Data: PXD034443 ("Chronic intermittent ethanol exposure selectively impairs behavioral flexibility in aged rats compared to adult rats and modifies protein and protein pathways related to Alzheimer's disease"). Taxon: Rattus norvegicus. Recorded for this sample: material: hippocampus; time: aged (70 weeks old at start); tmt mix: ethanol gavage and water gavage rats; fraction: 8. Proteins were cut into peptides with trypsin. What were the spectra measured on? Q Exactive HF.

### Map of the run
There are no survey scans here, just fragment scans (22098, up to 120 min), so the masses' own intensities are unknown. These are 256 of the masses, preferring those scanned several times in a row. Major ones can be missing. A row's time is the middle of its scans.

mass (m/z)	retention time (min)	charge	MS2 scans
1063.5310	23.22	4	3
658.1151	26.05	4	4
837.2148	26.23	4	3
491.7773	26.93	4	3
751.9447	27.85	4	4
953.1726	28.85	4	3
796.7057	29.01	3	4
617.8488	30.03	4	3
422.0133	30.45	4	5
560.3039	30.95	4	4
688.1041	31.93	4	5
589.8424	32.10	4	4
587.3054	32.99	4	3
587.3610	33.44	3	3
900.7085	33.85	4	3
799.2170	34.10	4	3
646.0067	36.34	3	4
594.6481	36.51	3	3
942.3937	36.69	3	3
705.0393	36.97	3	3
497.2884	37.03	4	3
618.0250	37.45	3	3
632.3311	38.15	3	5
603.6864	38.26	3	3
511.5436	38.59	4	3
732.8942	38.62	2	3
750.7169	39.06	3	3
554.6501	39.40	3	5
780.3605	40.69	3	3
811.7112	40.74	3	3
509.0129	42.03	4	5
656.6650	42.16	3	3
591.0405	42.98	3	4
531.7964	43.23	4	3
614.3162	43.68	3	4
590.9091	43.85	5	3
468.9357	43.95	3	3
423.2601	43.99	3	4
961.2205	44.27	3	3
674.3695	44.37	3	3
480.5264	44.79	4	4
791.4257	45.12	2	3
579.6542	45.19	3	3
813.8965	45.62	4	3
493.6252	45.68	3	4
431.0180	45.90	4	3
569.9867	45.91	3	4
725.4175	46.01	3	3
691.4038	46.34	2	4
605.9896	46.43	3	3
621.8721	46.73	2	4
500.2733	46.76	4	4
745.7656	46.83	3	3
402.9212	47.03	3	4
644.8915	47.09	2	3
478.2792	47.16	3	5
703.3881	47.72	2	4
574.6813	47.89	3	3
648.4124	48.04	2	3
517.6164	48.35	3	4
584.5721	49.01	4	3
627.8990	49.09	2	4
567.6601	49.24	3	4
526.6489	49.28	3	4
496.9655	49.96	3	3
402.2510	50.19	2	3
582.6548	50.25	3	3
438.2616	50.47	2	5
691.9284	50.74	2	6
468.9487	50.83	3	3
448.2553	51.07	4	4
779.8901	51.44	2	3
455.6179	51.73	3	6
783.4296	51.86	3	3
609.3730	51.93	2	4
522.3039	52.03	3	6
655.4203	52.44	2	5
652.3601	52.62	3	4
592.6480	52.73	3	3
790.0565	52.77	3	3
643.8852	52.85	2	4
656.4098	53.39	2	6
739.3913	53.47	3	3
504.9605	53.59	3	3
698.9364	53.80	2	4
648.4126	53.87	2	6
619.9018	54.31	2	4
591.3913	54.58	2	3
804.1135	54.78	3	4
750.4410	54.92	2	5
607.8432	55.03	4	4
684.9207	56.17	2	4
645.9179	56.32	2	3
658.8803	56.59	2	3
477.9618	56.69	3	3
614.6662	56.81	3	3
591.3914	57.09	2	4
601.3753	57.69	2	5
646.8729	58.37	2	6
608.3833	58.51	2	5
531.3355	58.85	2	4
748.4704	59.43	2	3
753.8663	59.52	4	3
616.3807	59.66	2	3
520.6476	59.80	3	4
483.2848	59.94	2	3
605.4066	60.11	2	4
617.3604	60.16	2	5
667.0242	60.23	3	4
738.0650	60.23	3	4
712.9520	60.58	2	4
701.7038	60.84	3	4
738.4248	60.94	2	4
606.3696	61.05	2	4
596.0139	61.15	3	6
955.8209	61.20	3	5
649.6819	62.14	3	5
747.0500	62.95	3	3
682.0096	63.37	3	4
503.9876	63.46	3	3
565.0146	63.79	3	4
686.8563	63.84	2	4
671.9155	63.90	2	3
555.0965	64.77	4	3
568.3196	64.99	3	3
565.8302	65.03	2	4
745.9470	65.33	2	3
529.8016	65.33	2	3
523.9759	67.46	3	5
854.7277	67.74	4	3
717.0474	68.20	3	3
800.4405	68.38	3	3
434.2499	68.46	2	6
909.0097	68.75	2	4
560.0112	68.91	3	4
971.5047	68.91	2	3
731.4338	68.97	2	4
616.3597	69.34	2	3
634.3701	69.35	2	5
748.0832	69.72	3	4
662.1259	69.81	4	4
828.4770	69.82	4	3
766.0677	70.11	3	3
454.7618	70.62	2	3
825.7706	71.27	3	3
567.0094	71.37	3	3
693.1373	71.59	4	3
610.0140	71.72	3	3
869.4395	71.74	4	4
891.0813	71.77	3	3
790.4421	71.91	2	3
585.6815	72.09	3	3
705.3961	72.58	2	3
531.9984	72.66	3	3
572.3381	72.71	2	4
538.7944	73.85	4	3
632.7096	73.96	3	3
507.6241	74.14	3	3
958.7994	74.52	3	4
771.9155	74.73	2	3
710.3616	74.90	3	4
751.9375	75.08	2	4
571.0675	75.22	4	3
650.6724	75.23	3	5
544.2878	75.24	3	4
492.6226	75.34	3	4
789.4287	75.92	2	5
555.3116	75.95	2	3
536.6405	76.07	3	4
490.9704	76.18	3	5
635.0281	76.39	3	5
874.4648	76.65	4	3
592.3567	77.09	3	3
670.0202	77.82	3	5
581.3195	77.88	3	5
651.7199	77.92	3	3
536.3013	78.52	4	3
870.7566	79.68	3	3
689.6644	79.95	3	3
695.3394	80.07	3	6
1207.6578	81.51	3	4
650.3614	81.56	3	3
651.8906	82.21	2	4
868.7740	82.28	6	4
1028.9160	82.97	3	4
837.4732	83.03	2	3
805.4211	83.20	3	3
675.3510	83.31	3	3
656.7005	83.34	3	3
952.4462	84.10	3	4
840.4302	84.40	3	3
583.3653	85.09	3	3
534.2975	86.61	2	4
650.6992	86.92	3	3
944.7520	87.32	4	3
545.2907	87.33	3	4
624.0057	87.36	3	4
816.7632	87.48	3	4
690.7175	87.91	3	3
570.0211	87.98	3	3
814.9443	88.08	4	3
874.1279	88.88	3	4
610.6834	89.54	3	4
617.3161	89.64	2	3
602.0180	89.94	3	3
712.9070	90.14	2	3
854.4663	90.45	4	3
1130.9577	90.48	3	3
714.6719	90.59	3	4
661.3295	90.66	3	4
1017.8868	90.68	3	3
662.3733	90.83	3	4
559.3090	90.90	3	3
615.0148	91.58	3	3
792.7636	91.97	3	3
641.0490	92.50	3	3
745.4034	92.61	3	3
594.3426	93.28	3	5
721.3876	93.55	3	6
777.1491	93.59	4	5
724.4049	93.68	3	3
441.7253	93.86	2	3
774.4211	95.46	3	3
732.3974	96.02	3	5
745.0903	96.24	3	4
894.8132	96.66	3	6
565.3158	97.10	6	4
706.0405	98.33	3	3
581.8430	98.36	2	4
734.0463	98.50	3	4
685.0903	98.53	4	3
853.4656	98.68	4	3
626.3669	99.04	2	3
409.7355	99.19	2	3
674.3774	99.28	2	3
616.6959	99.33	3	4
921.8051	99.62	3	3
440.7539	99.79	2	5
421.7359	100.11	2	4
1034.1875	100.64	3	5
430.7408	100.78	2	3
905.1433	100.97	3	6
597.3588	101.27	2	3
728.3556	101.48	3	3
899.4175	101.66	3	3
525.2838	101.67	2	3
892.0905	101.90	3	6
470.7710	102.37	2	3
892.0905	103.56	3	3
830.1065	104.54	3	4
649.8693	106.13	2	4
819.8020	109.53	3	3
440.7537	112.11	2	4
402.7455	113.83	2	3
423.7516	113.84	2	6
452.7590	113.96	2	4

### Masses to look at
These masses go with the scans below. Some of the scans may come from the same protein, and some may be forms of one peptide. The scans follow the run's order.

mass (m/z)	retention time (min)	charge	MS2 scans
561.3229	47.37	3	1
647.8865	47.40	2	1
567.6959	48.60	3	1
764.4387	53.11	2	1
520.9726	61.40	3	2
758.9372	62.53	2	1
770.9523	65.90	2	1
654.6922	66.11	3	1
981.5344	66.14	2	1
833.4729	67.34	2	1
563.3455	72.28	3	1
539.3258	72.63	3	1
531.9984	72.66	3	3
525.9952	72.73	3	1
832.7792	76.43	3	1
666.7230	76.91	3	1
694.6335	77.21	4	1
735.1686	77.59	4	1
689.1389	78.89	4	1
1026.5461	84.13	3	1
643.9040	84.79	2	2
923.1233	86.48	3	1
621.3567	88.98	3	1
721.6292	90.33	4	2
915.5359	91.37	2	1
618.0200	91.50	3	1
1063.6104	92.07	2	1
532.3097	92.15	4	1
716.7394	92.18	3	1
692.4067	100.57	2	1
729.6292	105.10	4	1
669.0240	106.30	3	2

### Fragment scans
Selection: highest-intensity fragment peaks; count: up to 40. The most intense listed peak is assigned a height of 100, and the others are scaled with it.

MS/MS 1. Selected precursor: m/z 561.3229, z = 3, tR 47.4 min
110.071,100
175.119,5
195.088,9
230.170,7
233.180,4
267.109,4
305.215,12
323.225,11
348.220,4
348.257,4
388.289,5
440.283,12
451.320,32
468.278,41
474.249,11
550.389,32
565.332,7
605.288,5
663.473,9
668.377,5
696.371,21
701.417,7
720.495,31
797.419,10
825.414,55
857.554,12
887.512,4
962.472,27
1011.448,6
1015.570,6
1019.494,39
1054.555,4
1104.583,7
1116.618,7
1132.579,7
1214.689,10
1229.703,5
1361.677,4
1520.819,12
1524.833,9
Interpretation: [TMTpro]-YPMEHGIVK[TMTpro] (0.99)
Protein: Alpha-centractin (Actr1a, P85515)
Peak annotations: immonium H = 110.071 | internal-HG = 195.088 | internal-EH = 267.109 | whole tag = 305.215 | a1 = 440.283 | y1 = 451.320 | b1 = 468.278 | y2 = 550.389 | b2 = 565.332 | y3 = 663.473 | a3 = 668.377 | b3 = 696.371 | y4 = 720.495 | a4 = 797.419 | b4 = 825.414 | y5 = 857.554 | b5 = 962.472 | b6 = 1019.494 | a7 = 1104.583 | b7 = 1132.579 | y8 = 1214.689

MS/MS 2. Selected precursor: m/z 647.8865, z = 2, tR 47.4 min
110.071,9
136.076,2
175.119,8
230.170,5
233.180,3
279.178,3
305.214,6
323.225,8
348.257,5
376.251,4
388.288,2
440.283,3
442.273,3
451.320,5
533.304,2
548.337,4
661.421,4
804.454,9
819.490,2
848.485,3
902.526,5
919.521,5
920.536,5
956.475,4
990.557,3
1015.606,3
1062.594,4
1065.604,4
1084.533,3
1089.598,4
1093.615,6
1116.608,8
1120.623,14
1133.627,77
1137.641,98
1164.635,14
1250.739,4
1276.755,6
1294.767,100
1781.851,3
Interpretation: [TMTpro]-AATITGTLSR (0.90)
Protein: Adhesion G protein-coupled receptor B3 (Adgrb3, D4A831)
Peak annotations: y1 = 175.119 | whole tag = 305.214 | a1 = 348.257 | b1 = 376.251 | y5 = 533.304 | b3 = 548.337 | b4 = 661.421 | b6 = 819.490 | y8 = 848.485 | b7-18 = 902.526 | y9 = 919.521 | b7 = 920.536 | b8-18 = 1015.606 | precursor = 1294.767

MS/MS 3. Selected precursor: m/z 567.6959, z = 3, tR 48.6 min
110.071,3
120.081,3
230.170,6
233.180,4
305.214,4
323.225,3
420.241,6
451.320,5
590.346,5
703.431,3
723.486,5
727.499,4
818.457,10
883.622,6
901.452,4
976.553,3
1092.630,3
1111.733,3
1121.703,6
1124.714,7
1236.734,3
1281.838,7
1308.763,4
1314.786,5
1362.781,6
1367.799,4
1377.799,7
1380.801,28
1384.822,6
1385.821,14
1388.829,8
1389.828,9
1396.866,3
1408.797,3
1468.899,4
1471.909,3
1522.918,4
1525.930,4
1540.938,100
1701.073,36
Interpretation: [TMTpro]-DGILDK[TMTpro]K[TMTpro] (0.90)
Protein: Adhesion G protein-coupled receptor B3 (Adgrb3, D4A831)
Peak annotations: whole tag = 305.214 | b1 = 420.241 | y1 = 451.320 | b3 = 590.346 | b4 = 703.431 | b5 = 818.457 | y2 = 883.622 | y4 = 1111.733 | y6 = 1281.838 | precursor = 1701.073

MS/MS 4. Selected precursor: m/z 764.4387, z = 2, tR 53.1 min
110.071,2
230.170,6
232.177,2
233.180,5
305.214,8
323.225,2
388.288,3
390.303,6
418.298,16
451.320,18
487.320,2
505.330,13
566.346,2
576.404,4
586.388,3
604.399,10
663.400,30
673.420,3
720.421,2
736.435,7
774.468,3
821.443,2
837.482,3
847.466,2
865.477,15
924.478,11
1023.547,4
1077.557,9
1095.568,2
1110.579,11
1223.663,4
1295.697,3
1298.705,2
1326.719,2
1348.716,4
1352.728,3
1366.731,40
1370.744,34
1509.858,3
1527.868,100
Interpretation: [TMTpro]-LSVC[Carbamidomethyl]TPDK[TMTpro] (0.99)
Protein: DIS3-like exonuclease 2 (Dis3l2, A0A0G2K6W6)
Peak annotations: whole tag = 305.214 | a1 = 390.303 | b1 = 418.298 | y1 = 451.320 | b2-18 = 487.320 | b2 = 505.330 | y2 = 566.346 | a3 = 576.404 | b3-18 = 586.388 | b3 = 604.399 | y3 = 663.400 | a5 = 837.482 | b5-18 = 847.466 | b5 = 865.477 | y5 = 924.478 | y6 = 1023.547 | b7 = 1077.557 | y7 = 1110.579 | precursor = 1527.868

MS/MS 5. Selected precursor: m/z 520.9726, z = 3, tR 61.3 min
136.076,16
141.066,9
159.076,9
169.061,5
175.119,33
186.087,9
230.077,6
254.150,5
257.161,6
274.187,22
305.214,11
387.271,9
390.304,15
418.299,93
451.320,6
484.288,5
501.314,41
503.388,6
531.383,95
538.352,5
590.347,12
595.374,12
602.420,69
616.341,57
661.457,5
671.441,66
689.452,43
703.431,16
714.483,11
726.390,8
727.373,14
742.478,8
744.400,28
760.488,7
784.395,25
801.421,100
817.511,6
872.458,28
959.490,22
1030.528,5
Interpretation: [TMTpro]-LLASAGQDNIVR (0.99)
Protein: WD repeat-containing protein 44 (Wdr44, Q9R037)
Peak annotations: internal-AS-18 = 141.066 | internal-AS = 159.076 | y1 = 175.119 | internal-GQ = 186.087 | internal-DN = 230.077 | y2-17 = 257.161 | y2 = 274.187 | whole tag = 305.214 | y3 = 387.271 | a1 = 390.304 | b1 = 418.299 | y4-17 = 484.288 | y4 = 501.314 | a2 = 503.388 | b2 = 531.383 | b3 = 602.420 | y5 = 616.341 | a4 = 661.457 | b4-18 = 671.441 | b4 = 689.452 | y6-18 = 726.390 | y6-17 = 727.373 | b5-18 = 742.478 | y6 = 744.400 | b5 = 760.488 | y7-17 = 784.395 | y7 = 801.421 | b6 = 817.511 | y8 = 872.458 | y9 = 959.490 | y10 = 1030.528

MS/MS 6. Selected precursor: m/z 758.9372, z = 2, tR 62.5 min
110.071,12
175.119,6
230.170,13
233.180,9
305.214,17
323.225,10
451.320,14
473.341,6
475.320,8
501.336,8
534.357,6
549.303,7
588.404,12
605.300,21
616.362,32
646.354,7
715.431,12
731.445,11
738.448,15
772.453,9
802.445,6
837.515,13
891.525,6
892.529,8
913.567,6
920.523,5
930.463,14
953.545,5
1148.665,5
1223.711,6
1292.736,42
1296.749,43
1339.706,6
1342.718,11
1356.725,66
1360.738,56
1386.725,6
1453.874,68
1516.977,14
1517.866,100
Interpretation: [TMTpro]-PVDVGFM[Oxidation]K[TMTpro] (0.80)
Protein: Septin-5 (Septin5, Q9JJM9), if the peptide is right
Peak annotations: whole tag = 305.214 | y1 = 451.320 | a2 = 473.341 | b2 = 501.336 | y2-64 = 534.357 | y7-18^2+ = 549.303 | b3 = 616.362 | b4 = 715.431 | y4-64 = 738.448 | b5 = 772.453 | y4 = 802.445 | y5-64 = 837.515

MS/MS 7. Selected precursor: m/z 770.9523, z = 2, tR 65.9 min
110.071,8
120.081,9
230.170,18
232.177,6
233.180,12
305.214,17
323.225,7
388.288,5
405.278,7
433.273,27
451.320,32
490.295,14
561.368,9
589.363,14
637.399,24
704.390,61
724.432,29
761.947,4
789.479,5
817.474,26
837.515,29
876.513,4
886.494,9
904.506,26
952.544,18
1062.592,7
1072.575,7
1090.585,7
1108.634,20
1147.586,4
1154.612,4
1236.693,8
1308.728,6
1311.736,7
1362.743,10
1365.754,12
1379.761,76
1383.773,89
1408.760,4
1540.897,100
Interpretation: [TMTpro]-QGVDLSWK[TMTpro] (0.99)
Protein: GPI inositol-deacylase (Pgap1, Q765A7)
Peak annotations: whole tag = 305.214 | a1 = 405.278 | b1 = 433.273 | y1 = 451.320 | b2 = 490.295 | a3 = 561.368 | b3 = 589.363 | y2 = 637.399 | b4 = 704.390 | y3 = 724.432 | precursor-18^2+ = 761.947 | a5 = 789.479 | b5 = 817.474 | y4 = 837.515 | a6 = 876.513 | b6-18 = 886.494 | b6 = 904.506 | y5 = 952.544 | a7 = 1062.592 | b7-18 = 1072.575 | b7 = 1090.585 | y7 = 1108.634 | precursor = 1540.897

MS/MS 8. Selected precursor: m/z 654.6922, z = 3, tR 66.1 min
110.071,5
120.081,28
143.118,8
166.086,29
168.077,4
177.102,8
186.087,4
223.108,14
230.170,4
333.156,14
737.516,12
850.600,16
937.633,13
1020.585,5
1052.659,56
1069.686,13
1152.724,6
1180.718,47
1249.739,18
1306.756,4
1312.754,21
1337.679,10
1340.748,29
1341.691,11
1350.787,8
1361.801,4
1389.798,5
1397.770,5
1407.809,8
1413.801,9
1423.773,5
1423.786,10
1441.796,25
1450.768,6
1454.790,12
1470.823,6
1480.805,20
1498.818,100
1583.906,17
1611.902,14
Interpretation: [TMTpro]-K[TMTpro]LSDQC[Carbamidomethyl]TGLQGF (0.99)
Protein: Tubulin alpha-4A chain (Tuba4a, Q5XIF6)
Peak annotations: immonium F = 120.081 | y1 = 166.086 | internal-QG = 186.087 | y2 = 223.108 | y3-18 = 333.156 | b1 = 737.516 | b2 = 850.600 | b3 = 937.633 | b4 = 1052.659 | a5 = 1152.724 | b5 = 1180.718 | a6 = 1312.754 | b6 = 1340.748 | a7 = 1413.801 | b7-18 = 1423.786 | b7 = 1441.796 | a8 = 1470.823 | b8-18 = 1480.805 | b8 = 1498.818 | a9 = 1583.906 | b9 = 1611.902

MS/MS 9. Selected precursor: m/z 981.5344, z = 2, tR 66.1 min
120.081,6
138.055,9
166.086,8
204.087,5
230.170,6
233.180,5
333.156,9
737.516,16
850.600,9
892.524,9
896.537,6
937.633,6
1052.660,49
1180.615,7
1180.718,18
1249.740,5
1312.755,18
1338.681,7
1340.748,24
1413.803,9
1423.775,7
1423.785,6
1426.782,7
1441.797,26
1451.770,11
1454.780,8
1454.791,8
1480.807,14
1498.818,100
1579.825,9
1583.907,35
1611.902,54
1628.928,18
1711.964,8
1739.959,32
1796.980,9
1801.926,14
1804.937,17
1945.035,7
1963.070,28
Same neutral mass as scan 8, at another charge and at about the same time. Recurring here: that scan's b3, b4, b5, b6, b7, b8, b9 and y1.
Interpretation: [TMTpro]-K[TMTpro]LSDQC[Carbamidomethyl]TGLQGF (0.99)
Protein: Tubulin alpha-4A chain (Tuba4a, Q5XIF6)
Peak annotations: immonium F = 120.081 | y1 = 166.086 | y3-18 = 333.156 | b1 = 737.516 | b2 = 850.600 | b3 = 937.633 | b4 = 1052.660 | b5 = 1180.718 | a6 = 1312.755 | b6 = 1340.748 | a7 = 1413.803 | b7-18 = 1423.785 | b7 = 1441.797 | b8-18 = 1480.807 | b8 = 1498.818 | a9 = 1583.907 | b9 = 1611.902 | a10 = 1711.964 | b10 = 1739.959 | b11 = 1796.980

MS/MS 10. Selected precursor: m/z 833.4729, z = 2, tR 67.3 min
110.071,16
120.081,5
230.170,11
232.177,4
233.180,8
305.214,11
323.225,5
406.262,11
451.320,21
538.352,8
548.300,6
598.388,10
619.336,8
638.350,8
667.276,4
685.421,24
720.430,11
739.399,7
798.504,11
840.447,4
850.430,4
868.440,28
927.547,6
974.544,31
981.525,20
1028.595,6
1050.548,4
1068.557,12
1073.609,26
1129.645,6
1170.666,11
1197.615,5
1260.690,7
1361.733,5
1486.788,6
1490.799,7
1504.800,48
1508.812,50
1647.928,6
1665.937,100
Interpretation: none found

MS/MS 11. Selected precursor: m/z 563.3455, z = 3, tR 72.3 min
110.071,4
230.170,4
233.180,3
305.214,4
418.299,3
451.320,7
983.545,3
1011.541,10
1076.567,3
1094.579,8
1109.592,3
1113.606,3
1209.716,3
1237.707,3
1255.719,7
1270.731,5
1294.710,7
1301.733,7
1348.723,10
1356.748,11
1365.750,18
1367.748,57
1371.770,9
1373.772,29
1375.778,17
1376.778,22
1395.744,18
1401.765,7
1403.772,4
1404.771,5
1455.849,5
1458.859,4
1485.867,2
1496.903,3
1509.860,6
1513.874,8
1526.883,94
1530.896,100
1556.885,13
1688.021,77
Interpretation: not identified

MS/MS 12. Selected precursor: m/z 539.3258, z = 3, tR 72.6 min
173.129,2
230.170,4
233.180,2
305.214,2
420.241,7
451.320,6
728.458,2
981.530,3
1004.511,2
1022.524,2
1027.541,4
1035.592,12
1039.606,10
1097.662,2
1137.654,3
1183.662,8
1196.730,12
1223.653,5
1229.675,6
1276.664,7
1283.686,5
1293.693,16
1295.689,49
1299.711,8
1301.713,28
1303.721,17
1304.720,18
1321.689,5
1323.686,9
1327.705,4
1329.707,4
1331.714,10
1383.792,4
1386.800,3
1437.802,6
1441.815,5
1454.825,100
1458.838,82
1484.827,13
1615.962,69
Interpretation: unassigned

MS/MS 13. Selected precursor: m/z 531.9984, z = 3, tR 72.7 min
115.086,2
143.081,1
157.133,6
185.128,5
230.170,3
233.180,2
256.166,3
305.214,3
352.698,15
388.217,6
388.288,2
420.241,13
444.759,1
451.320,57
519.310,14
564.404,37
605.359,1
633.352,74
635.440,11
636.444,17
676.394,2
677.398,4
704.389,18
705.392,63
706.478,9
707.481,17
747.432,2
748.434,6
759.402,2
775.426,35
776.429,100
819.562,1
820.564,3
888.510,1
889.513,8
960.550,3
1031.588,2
Interpretation: [TMTpro]-DVNAAIAAIK[TMTpro] (0.99)
Protein: Tubulin alpha-4A chain (Tuba4a, Q5XIF6)
Peak annotations: internal-AA-28 = 115.086 | internal-AA = 143.081 | internal-AI-28 = 157.133 | internal-AI = 185.128 | internal-AAI = 256.166 | whole tag = 305.214 | b1 = 420.241 | y1 = 451.320 | b2 = 519.310 | y2 = 564.404 | a3 = 605.359 | b3 = 633.352 | y3 = 635.440 | a4 = 676.394 | b4 = 704.389 | y4 = 706.478 | a5 = 747.432 | b5 = 775.426 | y5 = 819.562 | b6 = 888.510

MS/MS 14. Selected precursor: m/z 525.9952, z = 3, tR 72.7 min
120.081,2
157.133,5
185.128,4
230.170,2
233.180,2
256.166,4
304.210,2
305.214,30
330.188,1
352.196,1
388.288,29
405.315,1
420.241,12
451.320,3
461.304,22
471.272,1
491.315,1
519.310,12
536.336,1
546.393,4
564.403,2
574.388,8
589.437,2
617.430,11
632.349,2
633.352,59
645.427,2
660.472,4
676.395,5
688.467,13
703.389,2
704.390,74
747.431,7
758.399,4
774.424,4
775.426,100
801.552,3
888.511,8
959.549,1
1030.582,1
Interpretation: not identified

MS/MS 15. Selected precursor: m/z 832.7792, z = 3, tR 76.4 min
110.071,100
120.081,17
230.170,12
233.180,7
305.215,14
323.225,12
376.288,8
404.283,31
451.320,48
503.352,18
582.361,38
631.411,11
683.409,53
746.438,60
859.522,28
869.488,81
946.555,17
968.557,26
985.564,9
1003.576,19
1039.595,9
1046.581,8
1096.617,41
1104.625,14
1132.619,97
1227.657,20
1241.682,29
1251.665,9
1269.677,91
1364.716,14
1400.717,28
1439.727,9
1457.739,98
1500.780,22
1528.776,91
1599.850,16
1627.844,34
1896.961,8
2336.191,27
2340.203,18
Interpretation: [TMTpro]-VVQDLSGEHMGAVWTMK[TMTpro] (0.99)
Protein: WD repeat-containing protein 44 (Wdr44, Q9R037)
Peak annotations: immonium H = 110.071 | whole tag = 305.215 | a1 = 376.288 | b1 = 404.283 | y1 = 451.320 | b2 = 503.352 | y2 = 582.361 | b3 = 631.411 | y3 = 683.409 | b4 = 746.438 | b5 = 859.522 | y4 = 869.488 | b6 = 946.555 | y5 = 968.557 | b7-18 = 985.564 | b7 = 1003.576 | y6 = 1039.595 | y7 = 1096.617 | a8 = 1104.625 | b8 = 1132.619 | y8 = 1227.657 | a9 = 1241.682 | b9-18 = 1251.665 | b9 = 1269.677 | y9 = 1364.716 | b10 = 1400.717 | b11-18 = 1439.727 | b11 = 1457.739 | a12 = 1500.780 | b12 = 1528.776 | a13 = 1599.850 | b13 = 1627.844 | b15-18 = 1896.961

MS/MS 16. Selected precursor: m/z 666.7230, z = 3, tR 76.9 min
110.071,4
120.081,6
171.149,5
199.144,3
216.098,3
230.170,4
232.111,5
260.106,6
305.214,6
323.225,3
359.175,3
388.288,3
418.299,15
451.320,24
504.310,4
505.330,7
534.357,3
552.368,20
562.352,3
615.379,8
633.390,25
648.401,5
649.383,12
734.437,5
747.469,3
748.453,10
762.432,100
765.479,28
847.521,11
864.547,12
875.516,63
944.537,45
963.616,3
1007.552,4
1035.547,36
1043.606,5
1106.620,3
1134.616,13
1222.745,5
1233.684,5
Interpretation: [TMTpro]-ISQEIC[Carbamidomethyl]VVVNTK[TMTpro] (0.99)
Protein: D-ribitol-5-phosphate cytidylyltransferase (Crppa, Q5S6T3)
Peak annotations: internal-VV-28 = 171.149 | internal-VV = 199.144 | internal-SQ = 216.098 | internal-C[Carbamidomethyl]V-28 = 232.111 | internal-C[Carbamidomethyl]V = 260.106 | whole tag = 305.214 | internal-C[Carbamidomethyl]VV = 359.175 | b1 = 418.299 | y1 = 451.320 | b2 = 505.330 | y2-18 = 534.357 | y2 = 552.368 | b3-18 = 615.379 | b3 = 633.390 | y3-18 = 648.401 | y3-17 = 649.383 | a4 = 734.437 | y4-18 = 747.469 | y4-17 = 748.453 | b4 = 762.432 | y4 = 765.479 | y5-17 = 847.521 | y5 = 864.547 | b5 = 875.516 | y6 = 963.616 | a6 = 1007.552 | b6 = 1035.547 | y7-17 = 1106.620 | b7 = 1134.616 | b8 = 1233.684

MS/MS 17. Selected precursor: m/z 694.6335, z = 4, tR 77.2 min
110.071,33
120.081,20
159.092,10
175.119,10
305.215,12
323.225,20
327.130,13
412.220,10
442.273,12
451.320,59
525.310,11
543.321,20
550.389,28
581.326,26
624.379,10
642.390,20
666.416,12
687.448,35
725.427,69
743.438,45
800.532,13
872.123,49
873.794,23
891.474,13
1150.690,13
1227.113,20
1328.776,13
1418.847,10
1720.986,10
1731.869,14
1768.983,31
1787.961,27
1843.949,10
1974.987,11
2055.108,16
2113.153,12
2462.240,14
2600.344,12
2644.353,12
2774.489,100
Interpretation: [TMTpro]-HTVTMIPGDGIGPELMLHVK[TMTpro], carrying a sodium ion in place of a proton (+21.982 Da) at an undetermined site (0.40)
Protein: Isocitrate dehydrogenase [NAD] subunit gamma 1, mitochondrial (Idh3g, P41565), if the peptide is right
Peak annotations: immonium H = 110.071 | whole tag = 305.215 | internal-PGDG = 327.130 | b1 = 442.273 | y1 = 451.320 | b2-18 = 525.310 | b2 = 543.321 | y2 = 550.389 | b3-18 = 624.379 | b3 = 642.390 | y3 = 687.448 | b4-18 = 725.427 | b4 = 743.438 | y4 = 800.532 | b14 = 1731.869

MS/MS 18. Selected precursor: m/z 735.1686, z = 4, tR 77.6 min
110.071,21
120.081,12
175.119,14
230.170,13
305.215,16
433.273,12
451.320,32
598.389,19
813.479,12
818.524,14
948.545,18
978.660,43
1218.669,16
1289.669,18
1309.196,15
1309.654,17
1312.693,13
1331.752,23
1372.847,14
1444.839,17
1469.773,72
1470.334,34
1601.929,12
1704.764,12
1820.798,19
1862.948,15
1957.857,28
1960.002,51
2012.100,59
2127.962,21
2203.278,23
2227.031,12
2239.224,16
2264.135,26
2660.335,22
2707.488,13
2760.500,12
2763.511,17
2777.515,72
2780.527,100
Interpretation: [TMTpro]-QLK[TMTpro]PPAELYPEDINTFK[TMTpro], carrying a sodium ion in place of a proton (+21.982 Da) at an undetermined site (0.90)
Protein: MICOS complex subunit MIC60 (Immt, A0A8I6A9C1)
Peak annotations: immonium F = 120.081 | whole tag = 305.215 | b1 = 433.273 | y1 = 451.320 | y2 = 598.389 | y4 = 813.479 | b3 = 978.660 | y8 = 1289.669 | b7 = 1372.847 | y13 = 1862.948 | y14 = 1960.002 | b12 = 2012.100 | b14 = 2239.224

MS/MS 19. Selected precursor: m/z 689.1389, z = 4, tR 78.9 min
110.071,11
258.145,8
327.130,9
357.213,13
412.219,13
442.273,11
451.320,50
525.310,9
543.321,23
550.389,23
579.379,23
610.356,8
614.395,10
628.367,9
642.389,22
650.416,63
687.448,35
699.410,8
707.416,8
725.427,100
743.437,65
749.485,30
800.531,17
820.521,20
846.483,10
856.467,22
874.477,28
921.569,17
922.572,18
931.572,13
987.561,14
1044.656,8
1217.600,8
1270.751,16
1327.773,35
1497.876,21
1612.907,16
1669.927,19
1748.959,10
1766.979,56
Interpretation: [TMTpro]-HTVTMIPGDGIGPELMLHVK[TMTpro] (0.99)
Protein: Isocitrate dehydrogenase [NAD] subunit gamma 1, mitochondrial (Idh3g, P41565)
Peak annotations: immonium H = 110.071 | internal-PGDG = 327.130 | b1 = 442.273 | y1 = 451.320 | b2-18 = 525.310 | b2 = 543.321 | y2 = 550.389 | a3 = 614.395 | b3 = 642.389 | y3 = 687.448 | b4-18 = 725.427 | b4 = 743.437 | y4 = 800.531 | a5 = 846.483 | b5-18 = 856.467 | b5 = 874.477 | y5 = 931.572 | b6 = 987.561 | y6 = 1044.656 | y8 = 1270.751 | y9 = 1327.773 | y11 = 1497.876 | y12 = 1612.907 | y13 = 1669.927 | y14-18 = 1748.959 | y14 = 1766.979

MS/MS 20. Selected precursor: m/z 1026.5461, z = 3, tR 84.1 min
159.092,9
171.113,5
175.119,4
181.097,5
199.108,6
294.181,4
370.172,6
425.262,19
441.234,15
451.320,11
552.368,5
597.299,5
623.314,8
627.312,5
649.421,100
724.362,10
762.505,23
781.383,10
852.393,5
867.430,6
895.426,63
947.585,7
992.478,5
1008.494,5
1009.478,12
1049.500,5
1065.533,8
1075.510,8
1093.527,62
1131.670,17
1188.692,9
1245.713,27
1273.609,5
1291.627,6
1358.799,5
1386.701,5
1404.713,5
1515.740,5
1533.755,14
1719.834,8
Interpretation: [TMTpro]-C[Carbamidomethyl]SATGNPTPTLEWIGGPSGQLPTK[TMTpro] (0.99)
Protein: Heparan sulfate proteoglycan 2 (Hspg2, F1LTJ5)
Peak annotations: immonium W = 159.092 | internal-IG = 171.113 | internal-PT-18 = 181.097 | internal-PT = 199.108 | internal-TGNP = 370.172 | internal-PTLE = 441.234 | y1 = 451.320 | y2 = 552.368 | b3 = 623.314 | internal-PTLEW = 627.312 | y3 = 649.421 | b4 = 724.362 | y4 = 762.505 | b5 = 781.383 | a6 = 867.430 | b6 = 895.426 | y6 = 947.585 | b7 = 992.478 | a8 = 1065.533 | b8-18 = 1075.510 | b8 = 1093.527 | y8 = 1131.670 | y9 = 1188.692 | y10 = 1245.713 | b10-18 = 1273.609 | b10 = 1291.627 | y11 = 1358.799 | b11-18 = 1386.701 | b11 = 1404.713 | b12-18 = 1515.740 | b12 = 1533.755 | b13 = 1719.834

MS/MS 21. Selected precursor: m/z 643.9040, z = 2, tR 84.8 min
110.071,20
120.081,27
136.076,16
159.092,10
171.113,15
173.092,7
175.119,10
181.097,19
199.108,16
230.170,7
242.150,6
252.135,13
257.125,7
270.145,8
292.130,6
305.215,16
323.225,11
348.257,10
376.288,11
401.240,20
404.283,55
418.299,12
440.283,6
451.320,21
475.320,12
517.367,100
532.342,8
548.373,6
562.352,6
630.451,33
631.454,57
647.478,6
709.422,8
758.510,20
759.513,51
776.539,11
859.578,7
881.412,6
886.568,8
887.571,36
Interpretation: [TMTpro]-VIIQQPTAL (0.98)
Protein: Adhesion G protein-coupled receptor B3 (Adgrb3, D4A831)
Peak annotations: internal-PTA-18 = 252.135 | internal-PTA = 270.145 | whole tag = 305.215 | a1 = 376.288 | y4 = 401.240 | b1 = 404.283 | b2 = 517.367 | b3 = 630.451 | b4 = 758.510 | b5 = 886.568

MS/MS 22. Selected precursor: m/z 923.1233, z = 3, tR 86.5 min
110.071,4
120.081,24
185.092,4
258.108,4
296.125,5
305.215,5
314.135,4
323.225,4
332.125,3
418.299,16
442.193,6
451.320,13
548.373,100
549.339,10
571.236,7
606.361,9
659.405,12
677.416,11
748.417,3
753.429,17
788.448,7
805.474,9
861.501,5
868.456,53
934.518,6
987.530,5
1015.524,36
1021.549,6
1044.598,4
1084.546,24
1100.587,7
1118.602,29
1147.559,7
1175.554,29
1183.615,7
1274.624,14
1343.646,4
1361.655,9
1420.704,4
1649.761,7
Interpretation: [TMTpro]-IMGFDFC[Carbamidomethyl]VSSSNPSEQEPK[TMTpro] (0.99)
Protein: SCY1-like protein 2 (Scyl2, A0A0G2JVC2)
Peak annotations: immonium F = 120.081 | internal-PS = 185.092 | internal-EQ = 258.108 | internal-PSE-18 = 296.125 | whole tag = 305.215 | internal-PSE = 314.135 | b1 = 418.299 | internal-PSEQ = 442.193 | y1 = 451.320 | y2 = 548.373 | b2 = 549.339 | internal-PSEQE = 571.236 | b3 = 606.361 | y3-18 = 659.405 | y3 = 677.416 | b4 = 753.429 | y4-17 = 788.448 | y4 = 805.474 | b5 = 868.456 | y5 = 934.518 | a6 = 987.530 | b6 = 1015.524 | y6 = 1021.549 | y7-18 = 1100.587 | y7 = 1118.602 | a7 = 1147.559 | b7 = 1175.554 | b8 = 1274.624 | b9-18 = 1343.646 | b9 = 1361.655 | b12 = 1649.761

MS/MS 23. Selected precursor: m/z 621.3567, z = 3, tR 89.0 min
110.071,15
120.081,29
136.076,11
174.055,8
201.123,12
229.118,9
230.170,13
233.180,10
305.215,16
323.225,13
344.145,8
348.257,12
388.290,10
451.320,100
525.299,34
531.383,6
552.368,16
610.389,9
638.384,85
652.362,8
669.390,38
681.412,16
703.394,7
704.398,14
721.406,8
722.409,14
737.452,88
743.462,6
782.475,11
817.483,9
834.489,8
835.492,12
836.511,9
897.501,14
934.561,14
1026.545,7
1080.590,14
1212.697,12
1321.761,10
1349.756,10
Interpretation: [TMTpro]-GYIVVEDLW[Dioxidation]K[TMTpro] (0.90)
Protein: MICOS complex subunit (Apoo, M0R7V3)
Peak annotations: immonium Y = 136.076 | internal-VE-28 = 201.123 | internal-VE = 229.118 | whole tag = 305.215 | internal-VED = 344.145 | y1 = 451.320 | b2 = 525.299 | a3 = 610.389 | b3 = 638.384 | y2-17 = 652.362 | y2 = 669.390 | b4 = 737.452 | y3 = 782.475 | y4 = 897.501 | y5 = 1026.545 | b7 = 1080.590

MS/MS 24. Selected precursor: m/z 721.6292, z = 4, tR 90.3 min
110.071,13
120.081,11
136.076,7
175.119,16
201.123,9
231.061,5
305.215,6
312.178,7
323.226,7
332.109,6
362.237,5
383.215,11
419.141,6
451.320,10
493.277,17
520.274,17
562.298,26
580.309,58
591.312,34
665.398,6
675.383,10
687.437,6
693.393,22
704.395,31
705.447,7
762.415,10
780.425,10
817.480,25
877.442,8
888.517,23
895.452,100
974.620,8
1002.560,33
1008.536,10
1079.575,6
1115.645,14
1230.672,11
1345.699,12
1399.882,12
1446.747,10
Interpretation: [TMTpro]-GMSISDLAGTLSTDDLNALIAHAHR (0.99)
Protein: MICOS complex subunit MIC60 (Immt, A0A8I6A9C1)
Peak annotations: immonium H = 110.071 | y1 = 175.119 | internal-SI = 201.123 | internal-DD = 231.061 | whole tag = 305.215 | y2 = 312.178 | internal-TDD = 332.109 | b1 = 362.237 | y3 = 383.215 | internal-STDD = 419.141 | b2 = 493.277 | y4 = 520.274 | b3-18 = 562.298 | b3 = 580.309 | y5 = 591.312 | a4 = 665.398 | b4-18 = 675.383 | b4 = 693.393 | y6 = 704.395 | b5-18 = 762.415 | b5 = 780.425 | y7 = 817.480 | b6-18 = 877.442 | y8 = 888.517 | b6 = 895.452 | y9 = 1002.560 | b7 = 1008.536 | b8 = 1079.575 | y10 = 1115.645 | y11 = 1230.672 | y12 = 1345.699 | y13 = 1446.747

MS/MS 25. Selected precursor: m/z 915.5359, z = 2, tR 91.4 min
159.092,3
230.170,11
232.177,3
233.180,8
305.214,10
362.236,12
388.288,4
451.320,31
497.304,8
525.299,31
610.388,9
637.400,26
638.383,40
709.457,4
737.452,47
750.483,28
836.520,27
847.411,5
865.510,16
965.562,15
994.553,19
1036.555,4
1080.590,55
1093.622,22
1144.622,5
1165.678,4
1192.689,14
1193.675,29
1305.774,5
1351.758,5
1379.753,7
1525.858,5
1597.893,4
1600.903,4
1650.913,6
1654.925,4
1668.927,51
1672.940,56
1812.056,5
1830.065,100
Relative to scan 23, this peptide measures about 31.99 Da lighter. The peaks in common include scan 23's b2, b3, b4, b7 and y1. Shifted by that mass: that scan's y2 to 637.400, y3 to 750.483, y4 to 865.510, y5 to 994.553.
Interpretation: [TMTpro]-GYIVVEDLWK[TMTpro] (0.99)
Protein: MICOS complex subunit (Apoo, M0R7V3)
Peak annotations: immonium W = 159.092 | whole tag = 305.214 | b1 = 362.236 | y1 = 451.320 | a2 = 497.304 | b2 = 525.299 | a3 = 610.388 | y2 = 637.400 | b3 = 638.383 | a4 = 709.457 | b4 = 737.452 | y3 = 750.483 | b5 = 836.520 | y4 = 865.510 | b6 = 965.562 | y5 = 994.553 | b7 = 1080.590 | y6 = 1093.622 | a8 = 1165.678 | y7 = 1192.689 | b8 = 1193.675 | y8 = 1305.774 | a9 = 1351.758 | b9 = 1379.753 | precursor = 1830.065

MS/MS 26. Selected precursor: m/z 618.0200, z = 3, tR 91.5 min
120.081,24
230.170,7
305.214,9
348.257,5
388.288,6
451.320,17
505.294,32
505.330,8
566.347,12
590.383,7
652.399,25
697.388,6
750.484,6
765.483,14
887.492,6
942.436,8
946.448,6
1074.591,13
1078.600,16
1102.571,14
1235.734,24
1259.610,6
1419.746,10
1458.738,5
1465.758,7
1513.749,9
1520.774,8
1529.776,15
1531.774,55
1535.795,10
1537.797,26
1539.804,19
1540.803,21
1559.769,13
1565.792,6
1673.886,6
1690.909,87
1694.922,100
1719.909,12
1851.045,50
Interpretation: [TMTpro]-GYIVVEDLWK[TMTpro] + a sodium ion in place of a proton (+21.982 Da) (site open) (0.35)
Protein: MICOS complex subunit (Apoo, M0R7V3), if the peptide is right
Peak annotations: whole tag = 305.214 | y1 = 451.320 | y3 = 750.484 | y4 = 887.492 | b7 = 1102.571

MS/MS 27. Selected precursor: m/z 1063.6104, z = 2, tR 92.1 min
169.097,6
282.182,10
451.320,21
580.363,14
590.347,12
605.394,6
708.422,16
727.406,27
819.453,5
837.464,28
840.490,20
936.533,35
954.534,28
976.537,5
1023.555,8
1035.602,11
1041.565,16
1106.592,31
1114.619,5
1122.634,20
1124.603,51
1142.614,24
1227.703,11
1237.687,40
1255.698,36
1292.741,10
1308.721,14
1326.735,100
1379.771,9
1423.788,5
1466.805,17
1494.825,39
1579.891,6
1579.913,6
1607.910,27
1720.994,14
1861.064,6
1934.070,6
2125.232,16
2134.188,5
Interpretation: [TMTpro]-VMAGALEGDIFIGPK[TMTpro] (0.30); or [TMTpro]-VMAGALEGDLFIGPK[TMTpro] (0.30)
The I/L forms fit the peaks equally well.
Protein: Alpha-centractin (Actr1a, P85515), if the peptide is right
Peak annotations under the best match: y1 = 451.320 | y3 = 605.394 | b7 = 976.537

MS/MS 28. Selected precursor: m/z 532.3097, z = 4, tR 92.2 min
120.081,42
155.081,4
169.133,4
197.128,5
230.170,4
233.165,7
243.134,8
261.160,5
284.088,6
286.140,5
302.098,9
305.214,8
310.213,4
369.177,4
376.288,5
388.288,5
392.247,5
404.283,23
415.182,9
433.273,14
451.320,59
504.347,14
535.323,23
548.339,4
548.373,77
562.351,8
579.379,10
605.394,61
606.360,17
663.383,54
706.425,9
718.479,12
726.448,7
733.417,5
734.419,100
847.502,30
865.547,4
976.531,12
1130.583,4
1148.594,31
Interpretation: [TMTpro]-VMAGALEGDIFIGPK[TMTpro] (0.50); or [TMTpro]-VMAGALEGDLFIGPK[TMTpro] (0.50)
The I/L forms fit the peaks equally well.
Protein: Alpha-centractin (Actr1a, P85515)
Peak annotations under the best match: immonium F = 120.081 | internal-GP = 155.081 | internal-IF-28 = 233.165 | internal-LE = 243.134 | internal-IF = 261.160 | internal-EGD-18 = 284.088 | internal-GDI = 286.140 | internal-EGD = 302.098 | whole tag = 305.214 | a1 = 376.288 | b1 = 404.283 | internal-LEGD = 415.182 | y5^2+ = 433.273 | y1 = 451.320 | b2 = 535.323 | y2 = 548.373 | y3 = 605.394 | b3 = 606.360 | b4 = 663.383 | a5 = 706.425 | y4 = 718.479 | b5 = 734.419 | b6 = 847.502 | y5 = 865.547 | b9-18 = 1130.583 | b9 = 1148.594

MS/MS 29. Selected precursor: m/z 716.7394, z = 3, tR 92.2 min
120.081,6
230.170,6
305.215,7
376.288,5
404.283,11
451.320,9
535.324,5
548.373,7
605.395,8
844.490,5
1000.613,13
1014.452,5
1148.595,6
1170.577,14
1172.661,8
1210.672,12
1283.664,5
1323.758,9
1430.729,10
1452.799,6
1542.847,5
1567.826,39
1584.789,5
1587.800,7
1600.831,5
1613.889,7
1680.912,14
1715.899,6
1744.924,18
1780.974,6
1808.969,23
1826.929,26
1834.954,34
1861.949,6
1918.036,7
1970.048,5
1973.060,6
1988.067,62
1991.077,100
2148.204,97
Interpretation: [TMTpro]-VMAGALEGDIFIGPK[TMTpro] + a sodium ion in place of a proton (+21.982 Da) (site open) (0.45); or [TMTpro]-VMAGALEGDLFIGPK[TMTpro] + a sodium ion in place of a proton (+21.982 Da) (site open) (0.45)
The I/L forms fit the peaks equally well.
Protein: Alpha-centractin (Actr1a, P85515)
Peak annotations under the best match: immonium F = 120.081 | whole tag = 305.215 | a1 = 376.288 | b1 = 404.283 | y1 = 451.320 | b2 = 535.324 | y2 = 548.373 | y3 = 605.395 | b9 = 1170.577 | y8 = 1172.661 | b10 = 1283.664 | b11 = 1430.729 | y12 = 1542.847 | b13 = 1600.831 | y13 = 1613.889 | y14 = 1744.924 | precursor = 2148.204

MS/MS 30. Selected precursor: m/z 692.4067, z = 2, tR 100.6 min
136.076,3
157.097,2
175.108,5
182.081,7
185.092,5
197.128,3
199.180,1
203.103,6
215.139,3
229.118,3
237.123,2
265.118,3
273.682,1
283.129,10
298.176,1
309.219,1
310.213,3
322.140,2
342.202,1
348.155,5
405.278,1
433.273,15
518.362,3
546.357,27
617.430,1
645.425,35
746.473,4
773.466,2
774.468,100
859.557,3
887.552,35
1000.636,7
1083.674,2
Interpretation: [TMTpro]-QIVEILTTY (0.99)
Protein: MICOS complex subunit MIC60 (Immt, A0A8I6A9C1)
Peak annotations: immonium Y = 136.076 | internal-TT-28 = 175.108 | y1 = 182.081 | internal-TT-18 = 185.092 | internal-LT-18 = 197.128 | internal-TT = 203.103 | internal-LT = 215.139 | internal-VE = 229.118 | y2-18 = 265.118 | y2 = 283.129 | internal-IVE = 342.202 | a1 = 405.278 | b1 = 433.273 | a2 = 518.362 | b2 = 546.357 | a3 = 617.430 | b3 = 645.425 | a4 = 746.473 | b4 = 774.468 | a5 = 859.557 | b5 = 887.552 | b6 = 1000.636 | b7-18 = 1083.674

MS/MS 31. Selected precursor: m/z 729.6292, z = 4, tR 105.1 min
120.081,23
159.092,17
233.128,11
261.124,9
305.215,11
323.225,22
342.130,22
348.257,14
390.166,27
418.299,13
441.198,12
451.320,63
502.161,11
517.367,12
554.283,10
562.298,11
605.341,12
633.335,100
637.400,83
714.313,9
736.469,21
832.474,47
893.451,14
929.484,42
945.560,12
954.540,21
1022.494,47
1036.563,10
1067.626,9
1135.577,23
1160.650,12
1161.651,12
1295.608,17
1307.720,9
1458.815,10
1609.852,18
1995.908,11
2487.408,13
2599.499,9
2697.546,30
Interpretation: [TMTpro]-C[Carbamidomethyl]PAPYEIC[Carbamidomethyl]PEDVLISMVWK[TMTpro] (0.99)
Protein: Adhesion G protein-coupled receptor B3 (Adgrb3, D4A831)
Peak annotations: immonium W = 159.092 | internal-PY-28 = 233.128 | internal-PY = 261.124 | whole tag = 305.215 | internal-PED = 342.130 | internal-PYE = 390.166 | internal-PEDV = 441.198 | y1 = 451.320 | internal-C[Carbamidomethyl]PED = 502.161 | internal-PEDVL = 554.283 | b2 = 562.298 | a3 = 605.341 | b3 = 633.335 | y2 = 637.400 | y3 = 736.469 | b5 = 893.451 | y5 = 954.540 | b6 = 1022.494 | y6 = 1067.626 | b7 = 1135.577 | b8 = 1295.608

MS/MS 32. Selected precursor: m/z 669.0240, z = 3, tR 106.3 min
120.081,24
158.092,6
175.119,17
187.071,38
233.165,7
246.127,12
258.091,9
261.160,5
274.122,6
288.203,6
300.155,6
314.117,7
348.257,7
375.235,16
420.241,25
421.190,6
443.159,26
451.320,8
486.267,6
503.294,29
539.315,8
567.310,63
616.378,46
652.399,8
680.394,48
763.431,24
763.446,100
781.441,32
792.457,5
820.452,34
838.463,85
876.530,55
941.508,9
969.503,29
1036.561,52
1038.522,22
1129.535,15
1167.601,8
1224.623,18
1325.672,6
Interpretation: [TMTpro]-DFLTGMC[Carbamidomethyl]LFLQSLR (0.99)
Protein: Mannose-1-phosphate guanylyltransferase catalytic subunit beta (Gmppb, A6I329)
Peak annotations: immonium F = 120.081 | y1-17 = 158.092 | y1 = 175.119 | internal-FL-28 = 233.165 | internal-C[Carbamidomethyl]L-28 = 246.127 | internal-FL = 261.160 | internal-C[Carbamidomethyl]L = 274.122 | y2 = 288.203 | y3 = 375.235 | b1 = 420.241 | internal-C[Carbamidomethyl]LF = 421.190 | y4-17 = 486.267 | y4 = 503.294 | a2 = 539.315 | b2 = 567.310 | y5 = 616.378 | a3 = 652.399 | b3 = 680.394 | b4-18 = 763.431 | y6 = 763.446 | b4 = 781.441 | b5-18 = 820.452 | b5 = 838.463 | y7 = 876.530 | a6 = 941.508 | b6 = 969.503 | y8 = 1036.561 | b7 = 1129.535 | y9 = 1167.601 | y10 = 1224.623 | y11 = 1325.672

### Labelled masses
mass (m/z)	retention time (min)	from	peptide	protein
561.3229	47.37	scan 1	[TMTpro]-YPMEHGIVK[TMTpro]	Actr1a
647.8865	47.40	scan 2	[TMTpro]-AATITGTLSR	Adgrb3
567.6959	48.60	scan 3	[TMTpro]-DGILDK[TMTpro]K[TMTpro]	Adgrb3
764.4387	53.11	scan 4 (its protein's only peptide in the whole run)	[TMTpro]-LSVC[Carbamidomethyl]TPDK[TMTpro]	Dis3l2 (rests on one peptide)
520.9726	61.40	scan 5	[TMTpro]-LLASAGQDNIVR	Wdr44
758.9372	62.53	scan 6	[TMTpro]-PVDVGFM[Oxidation]K[TMTpro] (uncertain)	Septin5, if the peptide is right
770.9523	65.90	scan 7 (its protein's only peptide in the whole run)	[TMTpro]-QGVDLSWK[TMTpro]	Pgap1 (rests on one peptide)
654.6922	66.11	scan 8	[TMTpro]-K[TMTpro]LSDQC[Carbamidomethyl]TGLQGF	Tuba4a
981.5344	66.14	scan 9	[TMTpro]-K[TMTpro]LSDQC[Carbamidomethyl]TGLQGF	Tuba4a
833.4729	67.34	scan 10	unassigned	-
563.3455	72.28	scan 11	unassigned	-
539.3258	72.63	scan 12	unassigned	-
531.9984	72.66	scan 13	[TMTpro]-DVNAAIAAIK[TMTpro]	Tuba4a
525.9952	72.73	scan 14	unassigned	-
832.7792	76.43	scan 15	[TMTpro]-VVQDLSGEHMGAVWTMK[TMTpro]	Wdr44
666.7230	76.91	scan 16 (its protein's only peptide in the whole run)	[TMTpro]-ISQEIC[Carbamidomethyl]VVVNTK[TMTpro]	Crppa (rests on one peptide)
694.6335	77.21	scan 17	[TMTpro]-HTVTMIPGDGIGPELMLHVK[TMTpro], carrying a sodium ion in place of a proton (+21.982 Da) at an undetermined site (only a guess)	Idh3g, if the peptide is right
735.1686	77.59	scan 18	[TMTpro]-QLK[TMTpro]PPAELYPEDINTFK[TMTpro] + a sodium ion in place of a proton (+21.982 Da) (site open)	Immt
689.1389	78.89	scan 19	[TMTpro]-HTVTMIPGDGIGPELMLHVK[TMTpro]	Idh3g
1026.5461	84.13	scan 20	[TMTpro]-C[Carbamidomethyl]SATGNPTPTLEWIGGPSGQLPTK[TMTpro]	Hspg2
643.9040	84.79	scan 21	[TMTpro]-VIIQQPTAL	Adgrb3
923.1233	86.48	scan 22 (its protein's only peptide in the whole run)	[TMTpro]-IMGFDFC[Carbamidomethyl]VSSSNPSEQEPK[TMTpro]	Scyl2 (rests on one peptide)
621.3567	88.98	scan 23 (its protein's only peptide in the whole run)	[TMTpro]-GYIVVEDLW[Dioxidation]K[TMTpro]	Apoo (rests on one peptide)
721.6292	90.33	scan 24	[TMTpro]-GMSISDLAGTLSTDDLNALIAHAHR	Immt
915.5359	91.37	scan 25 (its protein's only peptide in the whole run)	[TMTpro]-GYIVVEDLWK[TMTpro]	Apoo (rests on one peptide)
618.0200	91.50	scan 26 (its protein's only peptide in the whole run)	[TMTpro]-GYIVVEDLWK[TMTpro] and a sodium ion in place of a proton (+21.982 Da), position not fixed by the fragments (only a guess)	Apoo, if the peptide is right (rests on one peptide)
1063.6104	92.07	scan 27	[TMTpro]-VMAGALEGDIFIGPK[TMTpro] (only a guess)	Actr1a, if the peptide is right
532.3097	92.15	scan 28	[TMTpro]-VMAGALEGDIFIGPK[TMTpro] (I or L uncertain)	Actr1a
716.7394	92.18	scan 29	[TMTpro]-VMAGALEGDIFIGPK[TMTpro] + a sodium ion in place of a proton (+21.982 Da) (site open) (I or L uncertain)	Actr1a
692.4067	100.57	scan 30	[TMTpro]-QIVEILTTY	Immt
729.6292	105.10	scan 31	[TMTpro]-C[Carbamidomethyl]PAPYEIC[Carbamidomethyl]PEDVLISMVWK[TMTpro]	Adgrb3
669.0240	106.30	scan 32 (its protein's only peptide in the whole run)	[TMTpro]-DFLTGMC[Carbamidomethyl]LFLQSLR	Gmppb (rests on one peptide)

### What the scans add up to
- Scans 1, 28 and 29: 2 peptides of Alpha-centractin (Actr1a, P85515). These scans cover residues 47-61 and 73-81 of its 376 residues. Scan 27 may belong here too.
- Scans 2, 3, 21 and 31: 4 peptides of Adhesion G protein-coupled receptor B3 (Adgrb3, D4A831). These scans cover residues 507-525, 1051-1057, 1209-1218 and 1248-1256 of its 1522 residues.
- Scans 5 and 15: 2 peptides of WD repeat-containing protein 44 (Wdr44, Q9R037). These scans cover residues 497-513 and 520-531 of its 908 residues.
- Scans 8, 9 and 13: 2 peptides of Tubulin alpha-4A chain (Tuba4a, Q5XIF6). These scans cover residues 124-135 and 327-336 of its 448 residues.
- Scans 18, 24 and 30: 3 peptides of MICOS complex subunit MIC60 (Immt, A0A8I6A9C1). These scans cover residues 370-394, 674-690 and 737-745 of its 793 residues.